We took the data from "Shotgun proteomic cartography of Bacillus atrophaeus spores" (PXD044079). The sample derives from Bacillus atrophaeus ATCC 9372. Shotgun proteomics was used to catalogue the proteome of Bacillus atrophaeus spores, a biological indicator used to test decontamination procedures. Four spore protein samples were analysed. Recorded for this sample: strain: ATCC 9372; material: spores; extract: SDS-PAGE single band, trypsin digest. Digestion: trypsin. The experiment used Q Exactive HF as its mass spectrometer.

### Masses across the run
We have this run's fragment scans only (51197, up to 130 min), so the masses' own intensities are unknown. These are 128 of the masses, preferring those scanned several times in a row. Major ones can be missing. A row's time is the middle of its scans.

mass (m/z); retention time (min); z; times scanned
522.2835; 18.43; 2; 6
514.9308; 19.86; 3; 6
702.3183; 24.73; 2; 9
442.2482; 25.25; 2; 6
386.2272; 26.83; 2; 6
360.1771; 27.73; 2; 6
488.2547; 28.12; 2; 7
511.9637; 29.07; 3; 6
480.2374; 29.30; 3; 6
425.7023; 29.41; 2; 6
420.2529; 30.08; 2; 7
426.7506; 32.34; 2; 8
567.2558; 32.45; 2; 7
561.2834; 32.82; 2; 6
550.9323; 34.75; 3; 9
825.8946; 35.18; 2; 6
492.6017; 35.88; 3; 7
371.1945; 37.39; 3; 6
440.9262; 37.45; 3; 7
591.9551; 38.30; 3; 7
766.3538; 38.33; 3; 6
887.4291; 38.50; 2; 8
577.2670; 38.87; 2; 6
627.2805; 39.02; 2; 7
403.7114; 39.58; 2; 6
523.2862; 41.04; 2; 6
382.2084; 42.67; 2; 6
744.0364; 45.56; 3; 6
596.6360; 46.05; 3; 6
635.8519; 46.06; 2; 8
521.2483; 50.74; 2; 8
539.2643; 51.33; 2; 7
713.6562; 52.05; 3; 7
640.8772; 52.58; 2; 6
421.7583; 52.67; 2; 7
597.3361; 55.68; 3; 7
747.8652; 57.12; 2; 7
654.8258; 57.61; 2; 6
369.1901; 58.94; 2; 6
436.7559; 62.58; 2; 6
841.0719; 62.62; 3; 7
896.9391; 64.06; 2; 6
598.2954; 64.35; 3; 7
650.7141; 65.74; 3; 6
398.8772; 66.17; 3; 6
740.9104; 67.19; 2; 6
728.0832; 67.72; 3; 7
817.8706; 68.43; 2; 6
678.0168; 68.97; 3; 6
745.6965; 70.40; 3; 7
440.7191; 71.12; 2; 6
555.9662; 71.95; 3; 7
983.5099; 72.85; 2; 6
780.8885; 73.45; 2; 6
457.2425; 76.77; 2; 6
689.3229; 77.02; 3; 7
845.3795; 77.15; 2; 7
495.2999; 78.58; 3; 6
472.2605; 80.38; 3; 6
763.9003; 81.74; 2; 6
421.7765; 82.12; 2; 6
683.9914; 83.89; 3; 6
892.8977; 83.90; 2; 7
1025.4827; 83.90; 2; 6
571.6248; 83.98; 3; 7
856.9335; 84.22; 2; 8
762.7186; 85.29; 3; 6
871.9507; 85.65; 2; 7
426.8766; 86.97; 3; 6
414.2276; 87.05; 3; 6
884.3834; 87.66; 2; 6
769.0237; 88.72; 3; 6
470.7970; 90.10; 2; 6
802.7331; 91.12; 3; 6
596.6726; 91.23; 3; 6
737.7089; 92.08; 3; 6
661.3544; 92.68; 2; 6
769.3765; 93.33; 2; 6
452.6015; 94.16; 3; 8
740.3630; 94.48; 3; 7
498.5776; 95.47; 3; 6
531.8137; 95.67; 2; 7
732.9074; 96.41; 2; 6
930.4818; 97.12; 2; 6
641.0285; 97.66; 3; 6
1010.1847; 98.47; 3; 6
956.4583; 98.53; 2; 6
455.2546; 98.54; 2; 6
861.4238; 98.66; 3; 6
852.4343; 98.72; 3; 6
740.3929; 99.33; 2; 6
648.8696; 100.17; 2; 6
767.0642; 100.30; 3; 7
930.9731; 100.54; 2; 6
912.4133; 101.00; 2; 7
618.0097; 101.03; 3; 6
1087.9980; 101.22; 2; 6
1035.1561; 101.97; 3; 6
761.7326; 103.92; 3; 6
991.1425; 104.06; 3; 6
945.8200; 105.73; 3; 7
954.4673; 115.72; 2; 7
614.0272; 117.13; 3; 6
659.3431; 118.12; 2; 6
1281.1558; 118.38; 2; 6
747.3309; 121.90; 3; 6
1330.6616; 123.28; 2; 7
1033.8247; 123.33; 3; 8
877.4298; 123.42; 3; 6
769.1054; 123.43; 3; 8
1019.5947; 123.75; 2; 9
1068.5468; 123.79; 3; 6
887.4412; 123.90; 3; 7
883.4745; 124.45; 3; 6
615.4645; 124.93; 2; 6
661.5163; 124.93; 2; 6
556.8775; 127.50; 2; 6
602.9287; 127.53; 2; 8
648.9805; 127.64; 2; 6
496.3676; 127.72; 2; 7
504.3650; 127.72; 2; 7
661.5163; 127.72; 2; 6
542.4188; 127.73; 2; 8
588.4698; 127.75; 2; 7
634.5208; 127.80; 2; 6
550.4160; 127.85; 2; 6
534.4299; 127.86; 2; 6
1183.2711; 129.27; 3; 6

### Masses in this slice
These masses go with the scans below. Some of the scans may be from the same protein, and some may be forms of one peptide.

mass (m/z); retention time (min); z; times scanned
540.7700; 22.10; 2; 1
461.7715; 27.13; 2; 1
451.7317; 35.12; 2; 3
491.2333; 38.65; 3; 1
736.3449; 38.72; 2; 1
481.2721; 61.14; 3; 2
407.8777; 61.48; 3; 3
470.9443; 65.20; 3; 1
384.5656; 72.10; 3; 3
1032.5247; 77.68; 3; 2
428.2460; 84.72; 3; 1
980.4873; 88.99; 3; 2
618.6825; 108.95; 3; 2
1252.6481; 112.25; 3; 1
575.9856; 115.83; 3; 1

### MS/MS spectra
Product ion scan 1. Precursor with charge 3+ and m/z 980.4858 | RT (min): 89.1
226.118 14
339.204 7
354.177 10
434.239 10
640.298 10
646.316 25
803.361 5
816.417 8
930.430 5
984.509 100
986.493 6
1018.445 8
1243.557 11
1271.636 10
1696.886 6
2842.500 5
Best candidate: SYQPQQASQPQPQSISSIPAGIPDGTTR (fairly confident)
Protein: Rok (BATR1942_04885, A0ABN3Z7Q7)
What each peak is: 226.118 [int(QP)], 339.204 [int(IPAG)], 354.177 [int(QPQ)], 434.239 [y4], 640.298 [int(PQQASQ)], 646.316 [y6], 803.361 [b7], 816.417 [y8], 984.509 [y10], 1018.445 [b9], 1243.557 [b11], 1271.636 [y13], 1696.886 [y17]

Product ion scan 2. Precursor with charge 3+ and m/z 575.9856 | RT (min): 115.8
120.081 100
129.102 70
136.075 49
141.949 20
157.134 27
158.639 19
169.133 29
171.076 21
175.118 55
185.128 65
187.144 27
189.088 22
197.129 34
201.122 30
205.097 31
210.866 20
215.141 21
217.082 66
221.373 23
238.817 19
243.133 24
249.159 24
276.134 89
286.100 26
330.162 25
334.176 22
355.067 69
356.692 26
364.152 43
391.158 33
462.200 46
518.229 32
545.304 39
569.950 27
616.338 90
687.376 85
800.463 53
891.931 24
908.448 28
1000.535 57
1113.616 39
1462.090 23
Best candidate: SESLPVLAELAAQEIR (confident)
Protein: Rok (BATR1942_04885, A0ABN3Z7Q7)
What each peak is: 175.118 [y1], 189.088 [a2], 217.082 [b2], 286.100 [b3-H2O], 330.162 [int(ESL)], 545.304 [y4], 616.338 [y5], 687.376 [y6], 800.463 [y7], 1000.535 [y9], 1113.616 [y10]

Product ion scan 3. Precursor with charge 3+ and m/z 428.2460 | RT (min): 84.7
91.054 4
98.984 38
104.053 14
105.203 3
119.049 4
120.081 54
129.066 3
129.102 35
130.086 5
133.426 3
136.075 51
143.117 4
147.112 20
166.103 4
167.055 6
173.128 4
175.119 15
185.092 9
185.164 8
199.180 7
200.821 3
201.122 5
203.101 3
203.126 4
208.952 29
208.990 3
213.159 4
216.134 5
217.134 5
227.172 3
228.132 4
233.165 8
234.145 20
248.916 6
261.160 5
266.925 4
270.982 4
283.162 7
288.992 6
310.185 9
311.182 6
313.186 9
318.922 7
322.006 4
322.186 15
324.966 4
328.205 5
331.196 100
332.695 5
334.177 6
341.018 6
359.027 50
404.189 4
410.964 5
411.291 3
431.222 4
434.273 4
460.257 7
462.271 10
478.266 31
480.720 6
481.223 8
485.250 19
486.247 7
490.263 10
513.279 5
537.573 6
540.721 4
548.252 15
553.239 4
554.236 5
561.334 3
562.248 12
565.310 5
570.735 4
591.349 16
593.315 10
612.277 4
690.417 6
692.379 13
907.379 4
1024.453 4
Best candidate: MKYGIVLFPSK (confident)
Protein: Putative phosphoesterase BATR1942_03595 (BATR1942_03595, A0ABM5LUZ7)
What each peak is: 104.053 [Imm-M], 120.081 [Imm-F], 129.102 [y1-H2O], 130.086 [y1-NH3], 136.075 [Imm-Y], 147.112 [y1], 166.103 [y3^2+], 185.092 [int(PS)], 185.164 [int(IV-CO)], 203.101 [b3-H2O^2+], 213.159 [int(IV)], 216.134 [y2-H2O], 233.165 [int(LF-CO)], 234.145 [y2], 261.160 [int(LF)], 313.186 [y3-H2O], 331.196 [y3], 334.177 [int(YGI)], 460.257 [y4-H2O], 462.271 [int(KYGI)], 478.266 [y4], 591.349 [y5], 593.315 [b5], 690.417 [y6], 692.379 [b6]

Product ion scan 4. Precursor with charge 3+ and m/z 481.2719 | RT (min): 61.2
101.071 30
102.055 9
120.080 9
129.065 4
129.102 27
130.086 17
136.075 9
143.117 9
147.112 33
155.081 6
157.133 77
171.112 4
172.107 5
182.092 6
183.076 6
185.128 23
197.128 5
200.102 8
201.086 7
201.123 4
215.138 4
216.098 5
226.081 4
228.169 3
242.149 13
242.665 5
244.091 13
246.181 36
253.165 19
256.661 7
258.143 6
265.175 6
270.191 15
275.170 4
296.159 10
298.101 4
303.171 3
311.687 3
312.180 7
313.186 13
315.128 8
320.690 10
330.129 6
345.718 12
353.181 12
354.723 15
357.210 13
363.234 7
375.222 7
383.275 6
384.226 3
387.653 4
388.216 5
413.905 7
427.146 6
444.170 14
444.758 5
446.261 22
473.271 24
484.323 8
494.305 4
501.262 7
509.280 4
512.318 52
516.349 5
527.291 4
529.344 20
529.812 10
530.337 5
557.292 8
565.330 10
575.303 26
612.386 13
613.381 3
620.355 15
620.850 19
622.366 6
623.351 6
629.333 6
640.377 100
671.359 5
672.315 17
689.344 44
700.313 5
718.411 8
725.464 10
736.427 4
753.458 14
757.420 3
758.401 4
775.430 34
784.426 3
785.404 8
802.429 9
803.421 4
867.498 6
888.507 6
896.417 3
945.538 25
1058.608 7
Best candidate: LRLEQLNEAEVK (confident)
Protein: Rok (BATR1942_04885, A0ABN3Z7Q7)
What each peak is: 101.071 [Imm-Q], 102.055 [Imm-E], 129.102 [y1-H2O], 130.086 [y1-NH3], 147.112 [y1], 183.076 [int(EA-H2O)], 201.086 [int(EA)], 216.098 [int(NE-CO)], 226.081 [int(NE-H2O)], 228.169 [y2-H2O], 242.149 [int(QL)], 244.091 [int(NE)], 246.181 [y2], 253.165 [b2-NH3], 256.661 [b4^2+], 270.191 [b2], 311.687 [b5-H2O^2+], 312.180 [b5-NH3^2+], 315.128 [int(NEA)], 320.690 [b5^2+], 330.129 [int(EAE)], 357.210 [y3-H2O], 375.222 [y3], 383.275 [b3], 444.170 [int(NEAE)], 446.261 [y4], 484.323 [a4], 494.305 [b4-H2O], 512.318 [b4], 527.291 [int(RLEQ)], 557.292 [y5-H2O], 575.303 [y5], 622.366 [b5-H2O], 623.351 [b5-NH3], 640.377 [b5], 672.315 [y6-NH3], 689.344 [y6], 725.464 [a6], 736.427 [b6-NH3], 753.458 [b6], 784.426 [y7-H2O], 785.404 [y7-NH3], 802.429 [y7], 867.498 [b7]
Further peaks fit a co-eluting peptide: ALQALGLGSDKIQK (3+, m/z 481.28): 185.128 [b2], 275.170 [y2], 313.186 [b3], 384.226 [b4], 516.349 [y4], 718.411 [y6], 775.430 [y7], 888.507 [y8], 945.538 [y9]

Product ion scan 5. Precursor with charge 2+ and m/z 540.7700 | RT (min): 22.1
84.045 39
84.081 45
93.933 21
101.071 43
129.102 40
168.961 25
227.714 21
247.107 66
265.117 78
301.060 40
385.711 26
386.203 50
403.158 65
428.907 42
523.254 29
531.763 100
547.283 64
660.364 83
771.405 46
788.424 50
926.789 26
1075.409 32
Best candidate: EYQIERDK (fairly confident)
Protein: Rok (BATR1942_04885, A0ABN3Z7Q7)
What each peak is: 84.045 [Imm-E-H2O], 84.081 [Imm-K-NH3], 101.071 [Imm-Q], 129.102 [y1-H2O], 265.117 [a2], 385.711 [y6-H2O^2+], 386.203 [y6-NH3^2+], 403.158 [b3-H2O], 531.763 [p-H2O^2+], 547.283 [y4], 660.364 [y5], 771.405 [y6-NH3], 788.424 [y6]

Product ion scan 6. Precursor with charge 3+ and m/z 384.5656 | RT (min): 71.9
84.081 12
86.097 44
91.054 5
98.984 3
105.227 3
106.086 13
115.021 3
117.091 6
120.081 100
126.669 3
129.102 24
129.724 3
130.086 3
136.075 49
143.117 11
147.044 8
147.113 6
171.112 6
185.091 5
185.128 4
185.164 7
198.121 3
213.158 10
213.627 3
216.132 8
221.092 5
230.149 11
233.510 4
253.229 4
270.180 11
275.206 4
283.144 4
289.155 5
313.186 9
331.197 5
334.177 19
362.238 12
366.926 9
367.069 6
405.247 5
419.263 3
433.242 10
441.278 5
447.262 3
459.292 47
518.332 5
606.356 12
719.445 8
Best candidate: YGIVLFPSKK (confident)
Protein: Putative phosphoesterase BATR1942_03595 (BATR1942_03595, A0ABM5LUZ7)
What each peak is: 84.081 [Imm-K-NH3], 86.097 [Imm-L/I], 120.081 [Imm-F], 129.102 [y1-H2O], 130.086 [y1-NH3], 136.075 [Imm-Y], 143.117 [int(GI-CO)], 147.113 [y1], 171.112 [int(GI)], 185.091 [int(PS)], 185.164 [int(IV-CO)], 198.121 [int(SK-H2O)], 213.158 [int(IV)], 216.132 [int(SK)], 221.092 [b2], 230.149 [y4^2+], 270.180 [int(GIV)], 275.206 [y2], 313.186 [int(PSK)], 334.177 [b3], 362.238 [y3], 405.247 [a4], 433.242 [b4], 441.278 [y4-H2O], 459.292 [y4], 606.356 [y5], 719.445 [y6]

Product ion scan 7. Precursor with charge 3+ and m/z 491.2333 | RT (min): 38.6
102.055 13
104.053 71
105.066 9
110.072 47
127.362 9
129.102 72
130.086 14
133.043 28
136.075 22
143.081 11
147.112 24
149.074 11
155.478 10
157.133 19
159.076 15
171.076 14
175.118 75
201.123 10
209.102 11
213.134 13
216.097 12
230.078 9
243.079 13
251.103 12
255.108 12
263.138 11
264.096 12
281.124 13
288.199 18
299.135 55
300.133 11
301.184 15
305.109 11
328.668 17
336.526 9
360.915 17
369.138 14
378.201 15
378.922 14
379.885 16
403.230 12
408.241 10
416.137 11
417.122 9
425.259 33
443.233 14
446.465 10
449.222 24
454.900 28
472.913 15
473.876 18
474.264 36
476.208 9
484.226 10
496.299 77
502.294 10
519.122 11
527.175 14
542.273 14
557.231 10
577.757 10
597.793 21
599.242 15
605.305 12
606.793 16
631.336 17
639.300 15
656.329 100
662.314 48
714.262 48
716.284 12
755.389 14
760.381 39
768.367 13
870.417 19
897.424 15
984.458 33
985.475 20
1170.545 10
Best candidate: MQEVSHEEVIDR (confident)
Protein: Putative phosphoesterase BATR1942_03595 (BATR1942_03595, A0ABM5LUZ7)
What each peak is: 102.055 [Imm-E], 104.053 [Imm-M], 110.072 [Imm-H], 175.118 [y1], 243.079 [b2-NH3], 403.230 [y3], 449.222 [y7^2+], 484.226 [y8-NH3^2+], 502.294 [y4], 542.273 [y9^2+], 557.231 [b5-H2O], 597.793 [y10-H2O^2+], 606.793 [y10^2+], 631.336 [y5], 662.314 [y11-NH3^2+], 760.381 [y6], 897.424 [y7], 984.458 [y8]

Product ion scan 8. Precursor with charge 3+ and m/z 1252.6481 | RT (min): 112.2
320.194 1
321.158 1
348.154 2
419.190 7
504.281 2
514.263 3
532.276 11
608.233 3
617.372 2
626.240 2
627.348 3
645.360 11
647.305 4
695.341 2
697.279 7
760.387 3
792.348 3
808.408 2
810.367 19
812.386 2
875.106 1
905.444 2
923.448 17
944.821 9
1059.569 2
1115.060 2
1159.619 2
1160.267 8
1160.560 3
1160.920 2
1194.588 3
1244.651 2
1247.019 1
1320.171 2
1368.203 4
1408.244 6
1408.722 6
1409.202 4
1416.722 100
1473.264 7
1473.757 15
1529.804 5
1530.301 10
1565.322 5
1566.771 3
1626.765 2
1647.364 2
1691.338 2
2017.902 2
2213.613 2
Best candidate: YDPSYALIPPHLTLRPPFESSEQEASQVVSQLR as its M+1 isotope (fairly confident)
Protein: Putative phosphoesterase BATR1942_03595 (BATR1942_03595, A0ABM5LUZ7)
What each peak is: 348.154 [a3], 419.190 [int(PSYA)], 532.276 [int(PSYAL)], 608.233 [b5-H2O], 626.240 [b5], 645.360 [int(PSYALI)], 697.279 [b6], 792.348 [b7-H2O], 810.367 [b7], 905.444 [b8-H2O], 923.448 [b8], 1194.588 [y21^2+], 1244.651 [y11], 1320.171 [b23^2+], 1368.203 [y24^2+], 1416.722 [y25^2+], 1473.264 [y26^2+], 1473.757 [y26^2+ isotope], 1529.804 [y27^2+], 1530.301 [y27^2+ isotope], 1565.322 [y28^2+]

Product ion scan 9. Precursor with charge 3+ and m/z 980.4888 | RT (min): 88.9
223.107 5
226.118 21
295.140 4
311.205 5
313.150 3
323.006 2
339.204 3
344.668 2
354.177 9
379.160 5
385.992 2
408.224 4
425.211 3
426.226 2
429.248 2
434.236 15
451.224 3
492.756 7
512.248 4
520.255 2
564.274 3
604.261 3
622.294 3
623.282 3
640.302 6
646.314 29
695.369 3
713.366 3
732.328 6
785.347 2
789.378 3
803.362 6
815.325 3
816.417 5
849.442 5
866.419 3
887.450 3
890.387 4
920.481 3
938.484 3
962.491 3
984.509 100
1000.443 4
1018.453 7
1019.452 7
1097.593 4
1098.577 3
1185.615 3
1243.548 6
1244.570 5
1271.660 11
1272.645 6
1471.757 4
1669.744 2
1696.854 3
Same precursor as scan 1 and at about the same time. Shared peaks include scan 1's b9, b11, y4, y6, y8, y10, y13 and y17.
Best candidate: SYQPQQASQPQPQSISSIPAGIPDGTTR (confident)
Protein: Rok (BATR1942_04885, A0ABN3Z7Q7)
What each peak is: 223.107 [a2], 226.118 [int(QP)], 295.140 [int(SQP-H2O)], 313.150 [int(SQP)], 354.177 [int(QPQ)], 379.160 [b3], 425.211 [int(PQQA)], 434.236 [y4], 451.224 [int(QPQP)], 492.756 [y10^2+], 604.261 [b5], 640.302 [int(PQQASQ)], 646.314 [y6], 732.328 [b6], 785.347 [b7-H2O], 803.362 [b7], 816.417 [y8], 887.450 [y9], 890.387 [b8], 984.509 [y10], 1000.443 [b9-H2O], 1018.453 [b9], 1019.452 [b9 isotope], 1097.593 [y11], 1243.548 [b11], 1271.660 [y13], 1272.645 [y25-NH3^2+], 1471.757 [y15], 1696.854 [y17]

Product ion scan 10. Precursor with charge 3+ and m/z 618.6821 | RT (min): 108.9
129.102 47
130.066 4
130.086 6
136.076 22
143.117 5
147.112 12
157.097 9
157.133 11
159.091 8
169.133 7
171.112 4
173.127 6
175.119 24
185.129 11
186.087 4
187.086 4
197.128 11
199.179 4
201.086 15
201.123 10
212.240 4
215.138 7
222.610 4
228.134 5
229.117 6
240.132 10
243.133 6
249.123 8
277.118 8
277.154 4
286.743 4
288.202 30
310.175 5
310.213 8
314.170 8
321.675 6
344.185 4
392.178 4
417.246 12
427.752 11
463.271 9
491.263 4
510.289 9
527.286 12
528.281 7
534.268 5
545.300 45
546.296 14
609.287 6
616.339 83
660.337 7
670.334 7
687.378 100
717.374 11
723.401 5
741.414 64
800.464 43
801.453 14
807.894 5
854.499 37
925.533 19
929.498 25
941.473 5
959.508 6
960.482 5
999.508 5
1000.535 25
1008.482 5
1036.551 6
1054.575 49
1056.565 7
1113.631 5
Relative to scan 2, this peptide measures about 128.09 Da heavier. Shared peaks include that scan's y1, y5, y6, y7, y9 and y10.
Best candidate: KSESLPVLAELAAQEIR (confident)
Protein: Rok (BATR1942_04885, A0ABN3Z7Q7)
What each peak is: 157.133 [int(LA-CO)], 169.133 [int(PV-CO)], 173.127 [int(SL-CO)], 175.119 [y1], 185.129 [int(LA)], 197.128 [int(PV)], 201.086 [int(AE)], 201.123 [int(SL)], 215.138 [int(EL-CO)], 243.133 [int(EL)], 288.202 [y2], 310.213 [int(LPV)], 314.170 [int(LAE)], 321.675 [b6^2+], 417.246 [y3], 427.752 [b8^2+], 463.271 [b9^2+], 510.289 [int(PVLAE)], 527.286 [b5-H2O], 528.281 [y4-NH3], 616.339 [y5], 687.378 [y6], 723.401 [b7-H2O], 741.414 [b7], 800.464 [y7], 854.499 [b8], 925.533 [b9], 929.498 [y8], 1000.535 [y9], 1054.575 [b10], 1113.631 [y10]

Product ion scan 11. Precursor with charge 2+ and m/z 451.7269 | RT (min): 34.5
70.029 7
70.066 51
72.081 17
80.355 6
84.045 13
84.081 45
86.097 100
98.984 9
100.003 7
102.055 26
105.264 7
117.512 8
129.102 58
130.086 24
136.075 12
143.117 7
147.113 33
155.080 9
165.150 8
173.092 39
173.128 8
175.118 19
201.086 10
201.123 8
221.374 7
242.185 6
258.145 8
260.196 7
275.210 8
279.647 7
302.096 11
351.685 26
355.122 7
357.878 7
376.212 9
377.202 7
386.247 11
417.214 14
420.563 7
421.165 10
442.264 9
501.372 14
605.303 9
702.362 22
Best candidate: AEPTDELK (fairly confident)
Protein: Putative phosphoesterase BATR1942_03595 (BATR1942_03595, A0ABM5LUZ7)
What each peak is: 70.066 [Imm-P], 84.045 [Imm-E-H2O], 84.081 [Imm-K-NH3], 86.097 [Imm-L/I], 102.055 [Imm-E], 129.102 [y1-H2O], 130.086 [y1-NH3], 147.113 [y1], 173.092 [a2], 201.086 [b2], 242.185 [y2-H2O], 260.196 [y2], 351.685 [y6^2+], 605.303 [y5], 702.362 [y6]

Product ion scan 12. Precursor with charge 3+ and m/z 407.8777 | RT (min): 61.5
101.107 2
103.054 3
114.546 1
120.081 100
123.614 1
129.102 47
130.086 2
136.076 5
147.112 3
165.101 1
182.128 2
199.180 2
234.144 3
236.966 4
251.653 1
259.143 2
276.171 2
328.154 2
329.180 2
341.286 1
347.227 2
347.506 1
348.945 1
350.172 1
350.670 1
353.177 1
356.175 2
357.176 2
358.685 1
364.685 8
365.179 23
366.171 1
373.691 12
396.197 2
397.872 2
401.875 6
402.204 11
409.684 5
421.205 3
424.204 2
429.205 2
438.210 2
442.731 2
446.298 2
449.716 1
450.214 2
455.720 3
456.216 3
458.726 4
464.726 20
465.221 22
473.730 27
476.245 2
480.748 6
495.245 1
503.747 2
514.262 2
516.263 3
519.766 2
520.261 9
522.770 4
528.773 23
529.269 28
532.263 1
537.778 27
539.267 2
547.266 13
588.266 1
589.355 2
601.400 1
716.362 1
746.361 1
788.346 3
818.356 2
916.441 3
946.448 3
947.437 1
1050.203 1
Best candidate: unknown

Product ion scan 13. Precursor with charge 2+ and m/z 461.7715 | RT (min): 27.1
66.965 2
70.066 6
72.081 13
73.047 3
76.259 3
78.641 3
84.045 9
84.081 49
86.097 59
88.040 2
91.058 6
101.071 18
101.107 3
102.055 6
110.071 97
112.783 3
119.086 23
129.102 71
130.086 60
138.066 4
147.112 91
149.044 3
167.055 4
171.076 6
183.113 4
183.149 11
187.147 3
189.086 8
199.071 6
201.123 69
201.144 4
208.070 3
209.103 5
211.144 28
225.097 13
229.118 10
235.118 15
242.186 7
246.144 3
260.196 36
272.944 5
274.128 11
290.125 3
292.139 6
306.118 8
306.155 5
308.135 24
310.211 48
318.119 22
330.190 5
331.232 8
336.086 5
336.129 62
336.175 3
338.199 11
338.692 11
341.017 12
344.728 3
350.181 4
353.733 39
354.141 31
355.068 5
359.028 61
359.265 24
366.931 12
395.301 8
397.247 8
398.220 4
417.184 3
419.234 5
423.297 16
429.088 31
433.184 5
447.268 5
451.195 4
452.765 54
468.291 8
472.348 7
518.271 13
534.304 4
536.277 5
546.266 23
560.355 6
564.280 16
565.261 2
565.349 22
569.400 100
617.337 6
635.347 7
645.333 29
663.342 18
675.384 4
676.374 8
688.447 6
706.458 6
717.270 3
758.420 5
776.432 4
Best candidate: ESHPIVLK (confident)
Protein: Putative phosphoesterase BATR1942_03595 (BATR1942_03595, A0ABM5LUZ7)
What each peak is: 70.066 [Imm-P], 72.081 [Imm-V], 84.045 [Imm-E-H2O], 84.081 [Imm-K-NH3], 86.097 [Imm-L/I], 101.107 [Imm-K], 102.055 [a1], 110.071 [Imm-H], 129.102 [y1-H2O], 130.086 [y1-NH3], 147.112 [y1], 183.149 [int(PI-CO)], 189.086 [a2], 199.071 [b2-H2O], 211.144 [int(PI)], 225.097 [int(SH)], 235.118 [int(HP)], 242.186 [y2-H2O], 260.196 [y2], 310.211 [int(PIV)], 336.129 [b3-H2O], 353.733 [y6^2+], 354.141 [b3], 359.265 [y3], 397.247 [y7^2+], 423.297 [int(PIVL)], 433.184 [b4-H2O], 447.268 [int(HPIV)], 451.195 [b4], 452.765 [p-H2O^2+], 472.348 [y4], 546.266 [b5-H2O], 564.280 [b5], 569.400 [y5], 635.347 [a6], 645.333 [b6-H2O], 663.342 [b6], 706.458 [y6], 758.420 [b7-H2O], 776.432 [b7]

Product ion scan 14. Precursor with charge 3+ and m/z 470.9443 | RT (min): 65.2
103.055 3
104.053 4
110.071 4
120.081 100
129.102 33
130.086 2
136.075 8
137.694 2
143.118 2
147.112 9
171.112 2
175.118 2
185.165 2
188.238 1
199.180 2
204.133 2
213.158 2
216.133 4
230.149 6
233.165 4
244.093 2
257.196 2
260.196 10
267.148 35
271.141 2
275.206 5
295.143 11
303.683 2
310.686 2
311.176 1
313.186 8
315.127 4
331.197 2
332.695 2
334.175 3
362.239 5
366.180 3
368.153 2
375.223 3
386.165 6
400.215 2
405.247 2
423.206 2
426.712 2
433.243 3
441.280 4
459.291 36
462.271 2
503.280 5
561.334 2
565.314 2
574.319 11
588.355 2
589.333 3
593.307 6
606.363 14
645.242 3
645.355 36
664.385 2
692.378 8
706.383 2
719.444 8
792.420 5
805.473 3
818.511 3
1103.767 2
Relative to scan 3, the neutral mass is about 128.09 Da heavier. Recurring here: that scan's b5, b6 and y1. Moved by the same mass, divided by the ion's charge: that scan's y2 to 362.239 (y3 here), y3 to 459.291 (y4 here), y3^2+ to 230.149 (y4^2+ here), y4 to 606.363 (y5 here), y5 to 719.444 (y6 here).
Best candidate: MKYGIVLFPSKK (confident)
Protein: Putative phosphoesterase BATR1942_03595 (BATR1942_03595, A0ABM5LUZ7)
What each peak is: 104.053 [Imm-M], 120.081 [Imm-F], 129.102 [y1-H2O], 130.086 [y1-NH3], 136.075 [Imm-Y], 143.118 [int(GI-CO)], 147.112 [y1], 171.112 [int(GI)], 185.165 [int(IV-CO)], 213.158 [int(IV)], 216.133 [int(SK)], 230.149 [y4^2+], 257.196 [y2-H2O], 275.206 [y2], 303.683 [y5^2+], 313.186 [int(PSK)], 334.175 [int(YGI)], 362.239 [y3], 423.206 [b3], 433.243 [int(YGIV)], 441.280 [y4-H2O], 459.291 [y4], 462.271 [int(KYGI)], 565.314 [a5], 588.355 [y5-H2O], 589.333 [y5-NH3], 593.307 [b5], 606.363 [y5], 664.385 [a6], 692.378 [b6], 719.444 [y6], 818.511 [y7]
Further peaks fit a co-eluting peptide: FFAAGADIK (2+, m/z 470.25): 260.196 [y2], 295.143 [b2], 366.180 [b3], 375.223 [y3], 503.280 [y5], 574.319 [y6], 645.355 [y7], 792.420 [y8]

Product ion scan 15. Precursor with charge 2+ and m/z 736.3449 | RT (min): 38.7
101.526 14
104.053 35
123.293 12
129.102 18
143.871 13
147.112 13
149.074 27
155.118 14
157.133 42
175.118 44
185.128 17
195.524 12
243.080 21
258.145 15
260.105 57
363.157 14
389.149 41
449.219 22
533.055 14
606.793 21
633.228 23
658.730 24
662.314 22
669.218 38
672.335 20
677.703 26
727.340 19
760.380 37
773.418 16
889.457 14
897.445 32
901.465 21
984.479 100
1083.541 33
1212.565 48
Same neutral mass as scan 7, in a different charge state and at about the same time. The peaks in common include scan 7's y1, y6, y7^2+, y8 and y10^2+.
Best candidate: MQEVSHEEVIDR (confident)
Protein: Putative phosphoesterase BATR1942_03595 (BATR1942_03595, A0ABM5LUZ7)
What each peak is: 104.053 [Imm-M], 175.118 [y1], 243.080 [b2-NH3], 260.105 [b2], 389.149 [b3], 449.219 [y7^2+], 606.793 [y10^2+], 662.314 [y11-NH3^2+], 727.340 [p-H2O^2+], 760.380 [y6], 897.445 [y7], 984.479 [y8], 1083.541 [y9], 1212.565 [y10]

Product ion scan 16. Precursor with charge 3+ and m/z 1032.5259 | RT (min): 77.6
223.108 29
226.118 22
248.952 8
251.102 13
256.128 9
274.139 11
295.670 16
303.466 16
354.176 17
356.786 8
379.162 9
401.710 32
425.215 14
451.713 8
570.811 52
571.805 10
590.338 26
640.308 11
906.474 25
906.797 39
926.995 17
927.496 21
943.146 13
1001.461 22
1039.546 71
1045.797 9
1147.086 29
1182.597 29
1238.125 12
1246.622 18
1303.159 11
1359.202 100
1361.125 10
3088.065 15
Relative to scan 9, this peptide measures about 156.11 Da heavier. Shared peaks include that scan's b3. Shifted by that mass, divided by the ion's charge: scan 9's y4 to 590.338 (y5 here), y10^2+ to 570.811 (y11^2+ here).
Best candidate: SYQPQQASQPQPQSISSIPAGIPDGTTRR (fairly confident)
Protein: Rok (BATR1942_04885, A0ABN3Z7Q7)
What each peak is: 223.108 [a2], 226.118 [int(QP)], 251.102 [b2], 295.670 [y5^2+], 354.176 [int(QPQ)], 379.162 [b3], 401.710 [y7^2+], 425.215 [int(PQQA)], 570.811 [y11^2+], 590.338 [y5], 926.995 [y18^2+], 927.496 [y18^2+ isotope], 1039.546 [y20^2+], 1147.086 [y22^2+], 1182.597 [y23^2+], 1238.125 [y24-NH3^2+], 1246.622 [y24^2+], 1359.202 [y26^2+]

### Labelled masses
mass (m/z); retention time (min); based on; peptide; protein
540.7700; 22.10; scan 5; EYQIERDK; Rok (A0ABN3Z7Q7)
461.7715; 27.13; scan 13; ESHPIVLK; Putative phosphoesterase BATR1942_03595 (A0ABM5LUZ7)
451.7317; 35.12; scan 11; AEPTDELK; Putative phosphoesterase BATR1942_03595 (A0ABM5LUZ7)
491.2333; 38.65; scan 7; MQEVSHEEVIDR; Putative phosphoesterase BATR1942_03595 (A0ABM5LUZ7)
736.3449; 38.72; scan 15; MQEVSHEEVIDR; Putative phosphoesterase BATR1942_03595 (A0ABM5LUZ7)
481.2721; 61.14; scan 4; LRLEQLNEAEVK; Rok (A0ABN3Z7Q7)
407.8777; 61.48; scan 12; unlabelled; -
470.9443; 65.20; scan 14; MKYGIVLFPSKK; Putative phosphoesterase BATR1942_03595 (A0ABM5LUZ7)
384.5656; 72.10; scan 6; YGIVLFPSKK; Putative phosphoesterase BATR1942_03595 (A0ABM5LUZ7)
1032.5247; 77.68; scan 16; SYQPQQASQPQPQSISSIPAGIPDGTTRR; Rok (A0ABN3Z7Q7)
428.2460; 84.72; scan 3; MKYGIVLFPSK; Putative phosphoesterase BATR1942_03595 (A0ABM5LUZ7)
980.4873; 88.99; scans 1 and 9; SYQPQQASQPQPQSISSIPAGIPDGTTR; Rok (A0ABN3Z7Q7)
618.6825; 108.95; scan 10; KSESLPVLAELAAQEIR; Rok (A0ABN3Z7Q7)
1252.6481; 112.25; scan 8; YDPSYALIPPHLTLRPPFESSEQEASQVVSQLR as its M+1 isotope; Putative phosphoesterase BATR1942_03595 (A0ABM5LUZ7)
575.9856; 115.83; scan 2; SESLPVLAELAAQEIR; Rok (A0ABN3Z7Q7)

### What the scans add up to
- Scans 1, 2, 4, 5, 9, 10 and 16: 6 peptides of Rok (BATR1942_04885, A0ABN3Z7Q7). These scans cover residues 10-21, 25-32 and 59-104 of its 191 residues.
- Scans 3, 6, 7, 8, 11, 13, 14 and 15: 7 peptides of Putative phosphoesterase BATR1942_03595 (BATR1942_03595, A0ABM5LUZ7). These scans cover residues 1-12, 24-56, 61-68, 86-93 and 136-147 of its 171 residues.